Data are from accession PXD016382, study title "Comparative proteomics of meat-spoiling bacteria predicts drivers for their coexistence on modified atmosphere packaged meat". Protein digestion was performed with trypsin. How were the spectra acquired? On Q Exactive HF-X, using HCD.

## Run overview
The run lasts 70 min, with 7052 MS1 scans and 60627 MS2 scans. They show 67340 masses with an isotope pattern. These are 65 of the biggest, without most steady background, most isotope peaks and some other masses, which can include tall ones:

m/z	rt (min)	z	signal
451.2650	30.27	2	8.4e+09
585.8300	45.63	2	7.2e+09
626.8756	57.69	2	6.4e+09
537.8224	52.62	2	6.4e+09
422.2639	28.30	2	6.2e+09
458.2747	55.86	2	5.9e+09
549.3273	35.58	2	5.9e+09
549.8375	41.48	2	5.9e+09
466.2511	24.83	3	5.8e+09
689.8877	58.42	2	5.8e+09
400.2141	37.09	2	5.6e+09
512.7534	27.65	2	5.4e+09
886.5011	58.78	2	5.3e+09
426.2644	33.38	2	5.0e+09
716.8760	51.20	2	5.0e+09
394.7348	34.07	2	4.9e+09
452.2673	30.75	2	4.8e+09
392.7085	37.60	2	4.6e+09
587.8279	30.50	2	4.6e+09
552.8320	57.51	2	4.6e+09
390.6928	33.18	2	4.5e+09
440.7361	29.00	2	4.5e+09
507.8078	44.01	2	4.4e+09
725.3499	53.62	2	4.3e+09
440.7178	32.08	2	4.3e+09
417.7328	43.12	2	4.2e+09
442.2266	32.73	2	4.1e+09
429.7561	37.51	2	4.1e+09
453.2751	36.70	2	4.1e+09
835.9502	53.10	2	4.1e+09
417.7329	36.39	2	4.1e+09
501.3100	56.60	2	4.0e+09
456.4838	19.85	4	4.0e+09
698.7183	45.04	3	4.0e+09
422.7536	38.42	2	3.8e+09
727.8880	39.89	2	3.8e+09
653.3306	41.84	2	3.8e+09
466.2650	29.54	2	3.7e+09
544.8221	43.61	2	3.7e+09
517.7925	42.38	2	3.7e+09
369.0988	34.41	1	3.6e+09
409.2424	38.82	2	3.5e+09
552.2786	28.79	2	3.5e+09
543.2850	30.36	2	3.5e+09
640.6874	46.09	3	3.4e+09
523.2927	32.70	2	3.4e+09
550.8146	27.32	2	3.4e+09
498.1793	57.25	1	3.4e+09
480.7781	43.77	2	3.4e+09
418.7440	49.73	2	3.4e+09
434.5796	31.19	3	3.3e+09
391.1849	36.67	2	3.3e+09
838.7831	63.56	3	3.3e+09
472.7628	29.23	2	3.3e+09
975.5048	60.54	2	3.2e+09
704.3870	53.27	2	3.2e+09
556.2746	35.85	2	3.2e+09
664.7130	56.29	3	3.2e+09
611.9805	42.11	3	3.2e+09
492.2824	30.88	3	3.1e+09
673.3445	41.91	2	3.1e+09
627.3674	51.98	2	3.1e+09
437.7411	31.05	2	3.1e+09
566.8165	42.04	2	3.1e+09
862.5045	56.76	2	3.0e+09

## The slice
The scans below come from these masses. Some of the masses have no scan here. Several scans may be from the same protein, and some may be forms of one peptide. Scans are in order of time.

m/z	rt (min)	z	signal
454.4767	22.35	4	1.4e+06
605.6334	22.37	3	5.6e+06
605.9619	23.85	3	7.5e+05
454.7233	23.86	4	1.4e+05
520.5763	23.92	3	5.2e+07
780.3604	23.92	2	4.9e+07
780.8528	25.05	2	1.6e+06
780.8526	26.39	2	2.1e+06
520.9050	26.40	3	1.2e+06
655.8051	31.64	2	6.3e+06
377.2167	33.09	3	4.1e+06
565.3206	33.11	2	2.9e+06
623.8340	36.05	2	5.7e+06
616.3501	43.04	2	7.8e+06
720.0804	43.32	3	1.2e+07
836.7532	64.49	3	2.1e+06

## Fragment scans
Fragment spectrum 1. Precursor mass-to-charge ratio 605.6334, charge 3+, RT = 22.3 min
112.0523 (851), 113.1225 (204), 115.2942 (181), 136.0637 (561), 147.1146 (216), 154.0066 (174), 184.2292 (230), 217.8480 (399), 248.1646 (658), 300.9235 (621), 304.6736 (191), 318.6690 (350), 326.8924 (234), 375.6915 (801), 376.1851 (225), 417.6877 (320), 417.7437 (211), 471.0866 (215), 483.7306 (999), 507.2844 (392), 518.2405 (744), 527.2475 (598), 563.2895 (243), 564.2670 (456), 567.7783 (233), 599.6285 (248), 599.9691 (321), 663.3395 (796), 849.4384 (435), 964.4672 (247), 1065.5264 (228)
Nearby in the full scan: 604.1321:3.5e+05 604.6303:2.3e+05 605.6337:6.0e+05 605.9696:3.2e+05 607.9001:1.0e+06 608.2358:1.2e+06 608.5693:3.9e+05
Best hit: VRNHENTDSVVSNDTK
ID confidence: 0.99
Protein: DNA topoisomerase 4 subunit B (parE, A0AB35FWK8)
Fragment matches: 147.1146 y1+ | 248.1646 y2+ | 564.2670 y5+ | 663.3395 y6+ | 849.4384 y8+ | 964.4672 y9+ | 1065.5264 y10+ | 507.2844 b4+ | 318.6690 b5++ | 375.6915 b6++ | 483.7306 b8++ | 527.2475 b9++ | 518.2405 b9-H2O++ | 567.7783 b10-H2O++ | 599.6285 p-H2O+++

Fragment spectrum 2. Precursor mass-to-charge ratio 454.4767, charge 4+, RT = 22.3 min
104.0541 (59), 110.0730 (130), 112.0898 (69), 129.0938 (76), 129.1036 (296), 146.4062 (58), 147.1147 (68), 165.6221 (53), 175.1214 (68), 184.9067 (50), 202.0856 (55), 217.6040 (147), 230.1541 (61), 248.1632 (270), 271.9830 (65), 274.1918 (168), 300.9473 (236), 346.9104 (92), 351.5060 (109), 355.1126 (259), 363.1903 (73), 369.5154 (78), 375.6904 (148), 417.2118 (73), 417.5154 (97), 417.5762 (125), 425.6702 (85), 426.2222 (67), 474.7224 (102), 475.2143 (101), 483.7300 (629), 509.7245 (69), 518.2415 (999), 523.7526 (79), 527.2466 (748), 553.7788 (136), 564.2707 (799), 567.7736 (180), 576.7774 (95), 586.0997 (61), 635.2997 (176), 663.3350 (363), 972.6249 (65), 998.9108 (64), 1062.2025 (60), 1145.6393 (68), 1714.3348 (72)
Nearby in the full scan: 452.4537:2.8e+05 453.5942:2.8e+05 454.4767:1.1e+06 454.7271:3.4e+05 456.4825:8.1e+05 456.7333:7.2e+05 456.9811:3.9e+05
Same neutral mass as scan 1, at another charge and at about the same time. Recurring here: that scan's b6++, b8++, b9++, y1+, y2+, y5+ and y6+.
Best hit: VRNHENTDSVVSNDTK
ID confidence: 0.99
Protein: DNA topoisomerase 4 subunit B (parE, A0AB35FWK8)
Fragment matches: 147.1147 y1+ | 248.1632 y2+ | 363.1903 y3+ | 564.2707 y5+ | 663.3350 y6+ | 375.6904 b6++ | 483.7300 b8++ | 527.2466 b9++ | 576.7774 b10++ | 129.1036 y1-H2O+ | 230.1541 y2-H2O+ | 417.2118 b7-H2O++ | 474.7224 b8-H2O++ | 475.2143 b8-NH3++ | 518.2415 b9-H2O++ | 567.7736 b10-H2O++ | 202.0856 int. SN | 110.0730 imm H | 112.0898 imm R-NH3

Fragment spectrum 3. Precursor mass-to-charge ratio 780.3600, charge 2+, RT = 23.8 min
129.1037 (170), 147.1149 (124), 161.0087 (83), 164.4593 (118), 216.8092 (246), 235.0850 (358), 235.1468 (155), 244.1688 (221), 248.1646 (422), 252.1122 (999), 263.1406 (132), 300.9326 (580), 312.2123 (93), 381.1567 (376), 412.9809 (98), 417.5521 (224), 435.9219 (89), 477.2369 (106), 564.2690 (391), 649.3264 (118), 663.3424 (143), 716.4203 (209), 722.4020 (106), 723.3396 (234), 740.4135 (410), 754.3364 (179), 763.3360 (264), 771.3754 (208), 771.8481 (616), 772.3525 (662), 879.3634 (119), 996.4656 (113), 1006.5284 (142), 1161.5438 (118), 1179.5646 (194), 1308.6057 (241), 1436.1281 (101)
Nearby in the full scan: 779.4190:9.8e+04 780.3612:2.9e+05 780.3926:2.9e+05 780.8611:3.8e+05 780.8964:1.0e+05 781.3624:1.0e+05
Compared with scan 2, the neutral mass is about 255.17 Da lighter. Shared peaks include scan 2's y1+, y2+, y5+ and y6+.
Best hit: NHENTDSVVSNDTK
ID confidence: 0.99
Protein: DNA topoisomerase 4 subunit B (parE, A0AB35FWK8)
Fragment matches: 147.1149 y1+ | 248.1646 y2+ | 477.2369 y4+ | 564.2690 y5+ | 663.3424 y6+ | 1179.5646 y11+ | 1308.6057 y12+ | 723.3396 y13++ | 252.1122 b2+ | 381.1567 b3+ | 129.1037 y1-H2O+ | 1161.5438 y11-H2O+ | 235.0850 b2-NH3+ | 879.3634 b8-H2O+ | 771.8481 p-NH3++ | 772.3525 p-NH3++ isotope

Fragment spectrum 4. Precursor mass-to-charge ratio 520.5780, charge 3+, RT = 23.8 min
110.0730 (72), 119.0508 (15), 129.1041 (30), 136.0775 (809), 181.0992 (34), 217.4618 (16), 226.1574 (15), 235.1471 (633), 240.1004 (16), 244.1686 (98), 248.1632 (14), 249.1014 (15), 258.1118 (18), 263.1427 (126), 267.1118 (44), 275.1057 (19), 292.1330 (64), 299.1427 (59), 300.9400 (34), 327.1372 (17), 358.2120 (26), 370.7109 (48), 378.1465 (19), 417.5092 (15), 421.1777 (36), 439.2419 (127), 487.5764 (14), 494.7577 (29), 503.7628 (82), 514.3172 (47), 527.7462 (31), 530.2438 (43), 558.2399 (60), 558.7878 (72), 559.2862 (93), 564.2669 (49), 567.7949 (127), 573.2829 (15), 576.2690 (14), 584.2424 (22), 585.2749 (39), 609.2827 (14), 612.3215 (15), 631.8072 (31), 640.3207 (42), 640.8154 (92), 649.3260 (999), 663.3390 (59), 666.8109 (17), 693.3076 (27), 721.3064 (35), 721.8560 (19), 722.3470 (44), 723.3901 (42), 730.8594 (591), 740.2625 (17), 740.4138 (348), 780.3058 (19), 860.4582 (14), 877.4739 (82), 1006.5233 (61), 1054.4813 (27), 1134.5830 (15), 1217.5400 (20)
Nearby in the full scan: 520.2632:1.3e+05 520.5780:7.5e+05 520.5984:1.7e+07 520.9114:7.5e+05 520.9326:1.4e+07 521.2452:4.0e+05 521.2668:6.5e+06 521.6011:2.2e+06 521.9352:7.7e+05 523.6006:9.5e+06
The same neutral mass as scan 3, at another charge and at about the same time. Recurring here: that scan's y2+, y5+ and y6+.
Best hit: NHENTDSVVSNDTK
ID confidence: 0.60
Protein: DNA topoisomerase 4 subunit B (parE, A0AB35FWK8), if the peptide is right
Fragment matches: 248.1632 y2+ | 564.2669 y5+ | 663.3390 y6+ | 780.3058 b7-H2O+ | 110.0730 imm H

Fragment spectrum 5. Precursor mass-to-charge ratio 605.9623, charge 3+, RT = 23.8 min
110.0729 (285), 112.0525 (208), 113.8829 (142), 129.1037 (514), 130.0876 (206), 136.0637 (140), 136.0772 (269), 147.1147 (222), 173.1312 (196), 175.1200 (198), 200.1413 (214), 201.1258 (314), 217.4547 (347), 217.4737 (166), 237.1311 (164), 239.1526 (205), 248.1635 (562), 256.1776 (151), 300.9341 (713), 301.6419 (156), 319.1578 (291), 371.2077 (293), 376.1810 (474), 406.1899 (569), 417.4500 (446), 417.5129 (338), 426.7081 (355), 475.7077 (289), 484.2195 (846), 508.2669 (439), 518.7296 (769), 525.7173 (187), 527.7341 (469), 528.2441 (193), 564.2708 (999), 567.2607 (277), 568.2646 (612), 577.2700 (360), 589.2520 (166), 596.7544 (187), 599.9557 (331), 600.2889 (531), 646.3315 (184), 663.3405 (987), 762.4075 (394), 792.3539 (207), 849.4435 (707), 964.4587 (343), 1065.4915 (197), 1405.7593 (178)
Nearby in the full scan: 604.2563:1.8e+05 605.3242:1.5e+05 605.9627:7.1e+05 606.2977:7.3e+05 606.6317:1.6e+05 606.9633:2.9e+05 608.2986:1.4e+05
Relative to scan 1, the neutral mass is about 0.99 Da heavier. Shared peaks include that scan's y1+, y2+, y5+, y6+, y8+ and y9+. Shifted by that mass, divided by the ion's charge: that scan's b4+ to 508.2669, b5++ to 319.1578, b6++ to 376.1810, b8++ to 484.2195, b9++ to 527.7341.
Best hit: VRN[Deamidated]HENTDSVVSNDTK
ID confidence: 0.98
Protein: DNA topoisomerase 4 subunit B (parE, A0AB35FWK8)
Fragment matches: 147.1147 y1+ | 248.1635 y2+ | 564.2708 y5+ | 663.3405 y6+ | 762.4075 y7+ | 849.4435 y8+ | 964.4587 y9+ | 1065.4915 y10+ | 256.1776 b2+ | 371.2077 b3+ | 508.2669 b4+ | 319.1578 b5++ | 376.1810 b6++ | 426.7081 b7++ | 484.2195 b8++ | 527.7341 b9++ | 577.2700 b10++ | 129.1037 y1-H2O+ | 130.0876 y1-NH3+ | 239.1526 b2-NH3+ | 475.7077 b8-NH3++ | 518.7296 b9-H2O++ | 568.2646 b10-H2O++ | 599.9557 p-H2O+++ | 600.2889 p-NH3+++ | 110.0729 imm H

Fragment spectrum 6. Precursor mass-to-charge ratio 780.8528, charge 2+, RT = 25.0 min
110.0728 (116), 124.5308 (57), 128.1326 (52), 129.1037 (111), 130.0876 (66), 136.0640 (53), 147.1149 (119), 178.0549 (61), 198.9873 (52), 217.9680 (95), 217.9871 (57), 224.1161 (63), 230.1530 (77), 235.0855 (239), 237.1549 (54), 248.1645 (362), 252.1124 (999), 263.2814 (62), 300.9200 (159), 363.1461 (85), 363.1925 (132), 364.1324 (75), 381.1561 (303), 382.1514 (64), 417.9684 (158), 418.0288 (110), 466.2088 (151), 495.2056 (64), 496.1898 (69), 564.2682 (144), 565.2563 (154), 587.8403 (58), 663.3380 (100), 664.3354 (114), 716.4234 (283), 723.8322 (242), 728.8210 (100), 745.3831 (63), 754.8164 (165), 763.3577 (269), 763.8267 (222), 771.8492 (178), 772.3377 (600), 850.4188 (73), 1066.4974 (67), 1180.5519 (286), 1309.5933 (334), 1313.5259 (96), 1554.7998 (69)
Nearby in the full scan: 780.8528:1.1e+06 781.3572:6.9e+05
Compared with scan 3, this peptide measures about 0.99 Da heavier. Shared peaks include scan 3's b2+, b3+, y1+ and y2+. Moved by the same mass, divided by the ion's charge: that scan's y5+ to 565.2563, y11+ to 1180.5519, y12+ to 1309.5933, y13++ to 723.8322.
Best hit: NHENTDSVVSN[Deamidated]DTK
ID confidence: 0.90
Protein: DNA topoisomerase 4 subunit B (parE, A0AB35FWK8)
Fragment matches: 147.1149 y1+ | 248.1645 y2+ | 363.1925 y3+ | 565.2563 y5+ | 850.4188 y8+ | 1066.4974 y10+ | 1180.5519 y11+ | 1309.5933 y12+ | 723.8322 y13++ | 252.1124 b2+ | 381.1561 b3+ | 495.2056 b4+ | 1313.5259 b12+ | 129.1037 y1-H2O+ | 130.0876 y1-NH3+ | 230.1530 y2-H2O+ | 745.3831 y7-H2O+ | 235.0855 b2-NH3+ | 363.1461 b3-H2O+ | 364.1324 b3-NH3+ | 224.1161 a2+ | 771.8492 p-H2O++ | 772.3377 p-NH3++ | 110.0728 imm H

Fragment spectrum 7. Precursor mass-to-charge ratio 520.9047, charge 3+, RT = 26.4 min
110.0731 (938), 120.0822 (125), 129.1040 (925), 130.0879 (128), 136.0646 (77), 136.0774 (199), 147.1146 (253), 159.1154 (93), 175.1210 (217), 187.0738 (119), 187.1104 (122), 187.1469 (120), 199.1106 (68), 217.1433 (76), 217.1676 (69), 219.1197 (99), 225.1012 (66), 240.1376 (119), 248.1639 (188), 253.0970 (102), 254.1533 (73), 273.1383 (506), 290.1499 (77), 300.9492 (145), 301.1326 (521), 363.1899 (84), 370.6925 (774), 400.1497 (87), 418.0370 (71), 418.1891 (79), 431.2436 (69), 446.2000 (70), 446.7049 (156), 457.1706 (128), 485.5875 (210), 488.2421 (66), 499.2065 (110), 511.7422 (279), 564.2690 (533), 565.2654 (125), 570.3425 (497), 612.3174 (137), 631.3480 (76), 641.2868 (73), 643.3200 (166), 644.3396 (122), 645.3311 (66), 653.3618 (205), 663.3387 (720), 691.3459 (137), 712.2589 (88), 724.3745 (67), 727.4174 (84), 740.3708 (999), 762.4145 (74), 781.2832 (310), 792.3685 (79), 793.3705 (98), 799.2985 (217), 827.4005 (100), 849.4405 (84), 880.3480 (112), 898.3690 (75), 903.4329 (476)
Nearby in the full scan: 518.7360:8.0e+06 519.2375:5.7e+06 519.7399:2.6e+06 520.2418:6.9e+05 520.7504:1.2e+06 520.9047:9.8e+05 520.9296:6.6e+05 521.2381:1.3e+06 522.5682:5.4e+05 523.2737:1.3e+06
Same neutral mass as scan 6, in a different charge state. A modification may sit on another residue here, which would move the fragments between the two sites. The peaks in common include scan 6's y1+, y2+ and y3+.
Best hit: N[Deamidated]HENTDSVVSNDTK
ID confidence: 0.95
Protein: DNA topoisomerase 4 subunit B (parE, A0AB35FWK8)
Fragment matches: 147.1146 y1+ | 248.1639 y2+ | 363.1899 y3+ | 564.2690 y5+ | 663.3387 y6+ | 762.4145 y7+ | 849.4405 y8+ | 253.0970 b2+ | 712.2589 b6+ | 799.2985 b7+ | 400.1497 b7++ | 898.3690 b8+ | 129.1040 y1-H2O+ | 130.0879 y1-NH3+ | 645.3311 y6-H2O+ | 781.2832 b7-H2O+ | 880.3480 b8-H2O+ | 225.1012 a2+ | 110.0731 imm H

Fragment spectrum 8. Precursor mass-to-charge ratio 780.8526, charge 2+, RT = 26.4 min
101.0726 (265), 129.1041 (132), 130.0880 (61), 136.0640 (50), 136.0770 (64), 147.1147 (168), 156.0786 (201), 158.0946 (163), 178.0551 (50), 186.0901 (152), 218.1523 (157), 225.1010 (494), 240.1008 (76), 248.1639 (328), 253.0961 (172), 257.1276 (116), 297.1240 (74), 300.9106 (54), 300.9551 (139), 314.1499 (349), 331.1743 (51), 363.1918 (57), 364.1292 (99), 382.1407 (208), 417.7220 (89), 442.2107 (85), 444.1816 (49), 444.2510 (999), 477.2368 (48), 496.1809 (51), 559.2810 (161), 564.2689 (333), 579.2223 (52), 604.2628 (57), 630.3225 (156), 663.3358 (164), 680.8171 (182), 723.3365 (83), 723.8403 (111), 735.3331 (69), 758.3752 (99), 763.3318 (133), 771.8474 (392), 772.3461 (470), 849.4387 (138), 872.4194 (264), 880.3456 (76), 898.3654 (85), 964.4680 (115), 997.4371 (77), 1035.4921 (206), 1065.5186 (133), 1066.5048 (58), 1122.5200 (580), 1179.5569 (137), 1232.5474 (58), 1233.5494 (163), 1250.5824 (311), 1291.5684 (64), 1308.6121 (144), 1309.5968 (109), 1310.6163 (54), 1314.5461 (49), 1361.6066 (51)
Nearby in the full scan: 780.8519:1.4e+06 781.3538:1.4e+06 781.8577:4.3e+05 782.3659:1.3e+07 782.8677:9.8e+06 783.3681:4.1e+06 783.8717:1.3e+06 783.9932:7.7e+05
The same precursor as scan 6. A modification may sit on another residue here, which would move the fragments between the two sites. Shared peaks include that scan's y1+, y2+ and y3+.
Best hit: N[Deamidated]HENTDSVVSNDTK
ID confidence: 0.99
Protein: DNA topoisomerase 4 subunit B (parE, A0AB35FWK8)
Fragment matches: 147.1147 y1+ | 248.1639 y2+ | 363.1918 y3+ | 477.2368 y4+ | 564.2689 y5+ | 663.3358 y6+ | 849.4387 y8+ | 964.4680 y9+ | 1065.5186 y10+ | 1179.5569 y11+ | 1308.6121 y12+ | 723.3365 y13++ | 253.0961 b2+ | 382.1407 b3+ | 496.1809 b4+ | 898.3654 b8+ | 997.4371 b9+ | 129.1041 y1-H2O+ | 130.0880 y1-NH3+ | 1291.5684 y12-NH3+ | 364.1292 b3-H2O+ | 579.2223 b5-H2O+ | 880.3456 b8-H2O+ | 225.1010 a2+ | 771.8474 p-H2O++ | 772.3461 p-NH3++ | 723.8403 y13++ isotope

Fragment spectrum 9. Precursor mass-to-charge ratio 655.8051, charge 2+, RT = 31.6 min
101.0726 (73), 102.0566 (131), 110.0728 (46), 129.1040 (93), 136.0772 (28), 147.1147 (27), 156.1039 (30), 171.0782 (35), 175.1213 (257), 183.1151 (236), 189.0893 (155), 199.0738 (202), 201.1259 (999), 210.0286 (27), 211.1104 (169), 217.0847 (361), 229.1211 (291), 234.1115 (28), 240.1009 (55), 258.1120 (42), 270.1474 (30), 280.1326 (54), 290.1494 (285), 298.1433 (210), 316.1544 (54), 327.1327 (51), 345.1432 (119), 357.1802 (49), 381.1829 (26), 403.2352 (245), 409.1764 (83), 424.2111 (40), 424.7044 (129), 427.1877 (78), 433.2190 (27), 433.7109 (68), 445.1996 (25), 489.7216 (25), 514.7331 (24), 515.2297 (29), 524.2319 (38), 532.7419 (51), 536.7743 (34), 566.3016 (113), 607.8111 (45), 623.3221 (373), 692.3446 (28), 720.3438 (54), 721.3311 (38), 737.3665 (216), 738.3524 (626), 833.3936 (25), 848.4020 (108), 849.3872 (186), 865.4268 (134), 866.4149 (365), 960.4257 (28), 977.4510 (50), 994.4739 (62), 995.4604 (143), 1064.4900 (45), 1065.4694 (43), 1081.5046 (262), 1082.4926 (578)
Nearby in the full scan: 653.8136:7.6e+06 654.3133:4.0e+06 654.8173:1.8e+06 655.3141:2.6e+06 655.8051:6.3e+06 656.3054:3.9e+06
Best hit: unidentified

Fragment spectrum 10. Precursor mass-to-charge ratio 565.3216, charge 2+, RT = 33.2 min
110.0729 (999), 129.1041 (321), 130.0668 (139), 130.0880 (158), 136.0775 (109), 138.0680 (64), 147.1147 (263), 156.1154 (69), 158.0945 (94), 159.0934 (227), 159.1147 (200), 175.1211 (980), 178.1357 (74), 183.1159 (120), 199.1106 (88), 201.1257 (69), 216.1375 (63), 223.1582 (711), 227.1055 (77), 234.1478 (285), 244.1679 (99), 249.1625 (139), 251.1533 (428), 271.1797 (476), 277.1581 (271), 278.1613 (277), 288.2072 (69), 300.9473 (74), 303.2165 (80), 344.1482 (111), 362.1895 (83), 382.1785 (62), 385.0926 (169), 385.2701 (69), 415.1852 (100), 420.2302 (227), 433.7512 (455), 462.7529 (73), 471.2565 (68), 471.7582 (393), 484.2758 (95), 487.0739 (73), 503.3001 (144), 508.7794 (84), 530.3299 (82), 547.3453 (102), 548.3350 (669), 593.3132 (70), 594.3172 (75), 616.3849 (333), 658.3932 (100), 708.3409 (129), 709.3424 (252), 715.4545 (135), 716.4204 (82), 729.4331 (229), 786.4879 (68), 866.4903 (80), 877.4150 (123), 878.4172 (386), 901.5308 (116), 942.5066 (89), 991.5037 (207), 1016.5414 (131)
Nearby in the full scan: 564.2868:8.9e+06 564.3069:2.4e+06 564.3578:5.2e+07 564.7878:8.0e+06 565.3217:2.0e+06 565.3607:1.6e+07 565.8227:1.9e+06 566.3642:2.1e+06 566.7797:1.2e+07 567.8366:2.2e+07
Best hit: IDDAVLAEKR
ID confidence: 0.99
Protein: DNA topoisomerase 4 subunit B (parE, A0AB35FWK8)
Fragment matches: 175.1211 y1+ | 303.2165 y2+ | 503.3001 y4+ | 616.3849 y5+ | 715.4545 y6+ | 786.4879 y7+ | 901.5308 y8+ | 1016.5414 y9+ | 508.7794 y9++ | 344.1482 b3+ | 415.1852 b4+ | 158.0945 y1-NH3+ | 201.1257 a2+
Apparently also in the isolation window: HIENVDWSK/2 at m/z 564.29, with 147.1147 y1+ | 234.1478 y2+ | 251.1533 b2+ | 420.2302 y3+ | 593.3132 b5+ | 708.3409 b6+ | 877.4150 y7+

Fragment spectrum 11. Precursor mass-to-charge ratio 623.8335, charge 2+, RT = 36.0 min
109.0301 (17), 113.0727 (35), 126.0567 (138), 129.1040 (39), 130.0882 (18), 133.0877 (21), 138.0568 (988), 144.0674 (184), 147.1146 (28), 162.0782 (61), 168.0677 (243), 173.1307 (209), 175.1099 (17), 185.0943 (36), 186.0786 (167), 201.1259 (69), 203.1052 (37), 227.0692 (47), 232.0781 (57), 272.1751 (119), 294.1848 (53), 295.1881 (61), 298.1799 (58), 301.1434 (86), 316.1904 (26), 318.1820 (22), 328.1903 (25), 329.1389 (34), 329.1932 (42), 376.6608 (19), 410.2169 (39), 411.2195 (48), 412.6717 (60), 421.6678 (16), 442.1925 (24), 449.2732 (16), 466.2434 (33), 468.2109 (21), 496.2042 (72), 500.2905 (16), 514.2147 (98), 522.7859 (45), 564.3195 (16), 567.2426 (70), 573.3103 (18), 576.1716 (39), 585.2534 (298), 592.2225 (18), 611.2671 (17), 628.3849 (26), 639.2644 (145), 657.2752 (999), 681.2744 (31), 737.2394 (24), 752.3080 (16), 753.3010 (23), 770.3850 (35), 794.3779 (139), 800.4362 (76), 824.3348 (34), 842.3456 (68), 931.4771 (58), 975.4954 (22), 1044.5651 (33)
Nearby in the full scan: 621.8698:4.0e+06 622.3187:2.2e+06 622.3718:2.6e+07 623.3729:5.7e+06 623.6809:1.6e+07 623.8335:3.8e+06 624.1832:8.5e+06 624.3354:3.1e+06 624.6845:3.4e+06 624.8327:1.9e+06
Best hit: TTLMGDKVEPR
ID confidence: 0.90
Protein: DNA topoisomerase 4 subunit B (parE, A0AB35FWK8)
Fragment matches: 272.1751 y2+ | 500.2905 y4+ | 628.3849 y5+ | 800.4362 y7+ | 931.4771 y8+ | 466.2434 y8++ | 1044.5651 y9+ | 522.7859 y9++ | 573.3103 y10++ | 203.1052 b2+ | 316.1904 b3+ | 975.4954 b9+ | 185.0943 b2-H2O+ | 298.1799 b3-H2O+ | 175.1099 a2+

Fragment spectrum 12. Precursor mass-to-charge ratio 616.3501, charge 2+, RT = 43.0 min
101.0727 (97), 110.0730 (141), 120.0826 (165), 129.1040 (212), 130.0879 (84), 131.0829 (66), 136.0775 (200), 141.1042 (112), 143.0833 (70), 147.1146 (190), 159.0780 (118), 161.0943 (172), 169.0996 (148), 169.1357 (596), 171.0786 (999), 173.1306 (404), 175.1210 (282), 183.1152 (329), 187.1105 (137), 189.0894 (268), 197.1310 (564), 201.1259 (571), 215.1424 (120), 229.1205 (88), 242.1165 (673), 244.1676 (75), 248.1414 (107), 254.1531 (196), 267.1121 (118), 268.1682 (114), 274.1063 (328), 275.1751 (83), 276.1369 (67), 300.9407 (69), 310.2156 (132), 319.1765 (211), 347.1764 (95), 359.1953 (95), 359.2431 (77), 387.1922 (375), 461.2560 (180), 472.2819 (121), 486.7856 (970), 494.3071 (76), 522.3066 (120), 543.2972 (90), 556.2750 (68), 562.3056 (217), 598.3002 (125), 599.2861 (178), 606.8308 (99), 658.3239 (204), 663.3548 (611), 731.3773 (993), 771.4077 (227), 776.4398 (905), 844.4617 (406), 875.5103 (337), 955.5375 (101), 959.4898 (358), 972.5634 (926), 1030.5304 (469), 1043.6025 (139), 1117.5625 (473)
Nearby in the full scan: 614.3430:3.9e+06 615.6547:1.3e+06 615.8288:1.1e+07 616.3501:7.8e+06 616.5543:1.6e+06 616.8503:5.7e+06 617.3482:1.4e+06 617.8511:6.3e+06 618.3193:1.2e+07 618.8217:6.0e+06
Best hit: TSAPVITTWQK
ID confidence: 0.90
Protein: DNA topoisomerase 4 subunit B (parE, A0AB35FWK8)
Fragment matches: 147.1146 y1+ | 275.1751 y2+ | 461.2560 y3+ | 562.3056 y4+ | 663.3548 y5+ | 776.4398 y6+ | 875.5103 y7+ | 972.5634 y8+ | 486.7856 y8++ | 1043.6025 y9+ | 522.3066 y9++ | 189.0894 b2+ | 129.1040 y1-H2O+ | 130.0879 y1-NH3+ | 955.5375 y8-NH3+ | 171.0786 b2-H2O+ | 242.1165 b3-H2O+ | 161.0943 a2+ | 131.0829 int. SA-CO | 141.1042 int. AP-CO | 159.0780 int. SA | 169.0996 int. AP | 169.1357 int. PV-CO | 197.1310 int. PV | 215.1424 int. IT | 268.1682 int. APV | 310.2156 int. PVI | 101.0727 imm Q

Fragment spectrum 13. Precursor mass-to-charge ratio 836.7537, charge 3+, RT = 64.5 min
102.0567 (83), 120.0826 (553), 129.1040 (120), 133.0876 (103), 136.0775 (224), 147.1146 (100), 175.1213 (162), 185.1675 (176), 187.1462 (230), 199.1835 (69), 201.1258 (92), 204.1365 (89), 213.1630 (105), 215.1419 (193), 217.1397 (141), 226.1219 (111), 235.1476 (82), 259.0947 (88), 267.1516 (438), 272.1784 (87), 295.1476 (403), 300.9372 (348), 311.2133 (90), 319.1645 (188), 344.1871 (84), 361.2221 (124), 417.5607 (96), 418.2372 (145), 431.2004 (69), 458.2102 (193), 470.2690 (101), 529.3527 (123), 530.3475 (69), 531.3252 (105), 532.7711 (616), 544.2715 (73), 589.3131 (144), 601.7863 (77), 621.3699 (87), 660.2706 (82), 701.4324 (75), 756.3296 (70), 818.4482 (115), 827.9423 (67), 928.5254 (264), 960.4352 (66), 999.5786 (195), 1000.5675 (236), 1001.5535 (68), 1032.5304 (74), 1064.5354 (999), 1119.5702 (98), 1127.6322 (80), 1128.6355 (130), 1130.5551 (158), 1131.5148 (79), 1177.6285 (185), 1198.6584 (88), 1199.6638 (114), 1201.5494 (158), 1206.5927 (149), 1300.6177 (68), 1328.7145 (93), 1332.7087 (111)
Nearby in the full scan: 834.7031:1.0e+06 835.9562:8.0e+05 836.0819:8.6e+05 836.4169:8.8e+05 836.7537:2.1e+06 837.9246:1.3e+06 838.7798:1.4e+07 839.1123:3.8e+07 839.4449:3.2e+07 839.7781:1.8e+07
Best hit: none found

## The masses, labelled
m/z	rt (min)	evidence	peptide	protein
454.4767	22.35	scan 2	VRNHENTDSVVSNDTK	parE
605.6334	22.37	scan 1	VRNHENTDSVVSNDTK	parE
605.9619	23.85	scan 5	VRN[Deamidated]HENTDSVVSNDTK	parE
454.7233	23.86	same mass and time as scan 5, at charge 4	VRN[Deamidated]HENTDSVVSNDTK	parE
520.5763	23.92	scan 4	NHENTDSVVSNDTK (uncertain)	parE, if the peptide is right
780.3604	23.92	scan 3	NHENTDSVVSNDTK	parE
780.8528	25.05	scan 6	NHENTDSVVSN[Deamidated]DTK	parE
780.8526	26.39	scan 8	N[Deamidated]HENTDSVVSNDTK	parE
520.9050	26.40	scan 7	N[Deamidated]HENTDSVVSNDTK	parE
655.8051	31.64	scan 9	not assigned	-
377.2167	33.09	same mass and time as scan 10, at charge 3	IDDAVLAEKR	parE
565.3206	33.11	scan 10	IDDAVLAEKR	parE
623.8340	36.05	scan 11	TTLMGDKVEPR	parE
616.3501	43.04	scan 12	TSAPVITTWQK	parE
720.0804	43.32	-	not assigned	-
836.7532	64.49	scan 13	not assigned	-

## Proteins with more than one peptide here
- Scans 1, 2, 3, 5, 6, 7, 8, 10, 11 and 12: 5 peptides of DNA topoisomerase 4 subunit B (parE, A0AB35FWK8). These scans cover residues 604-613, 615-625 and 661-687 of its 690 residues. Scan 4 may belong here too.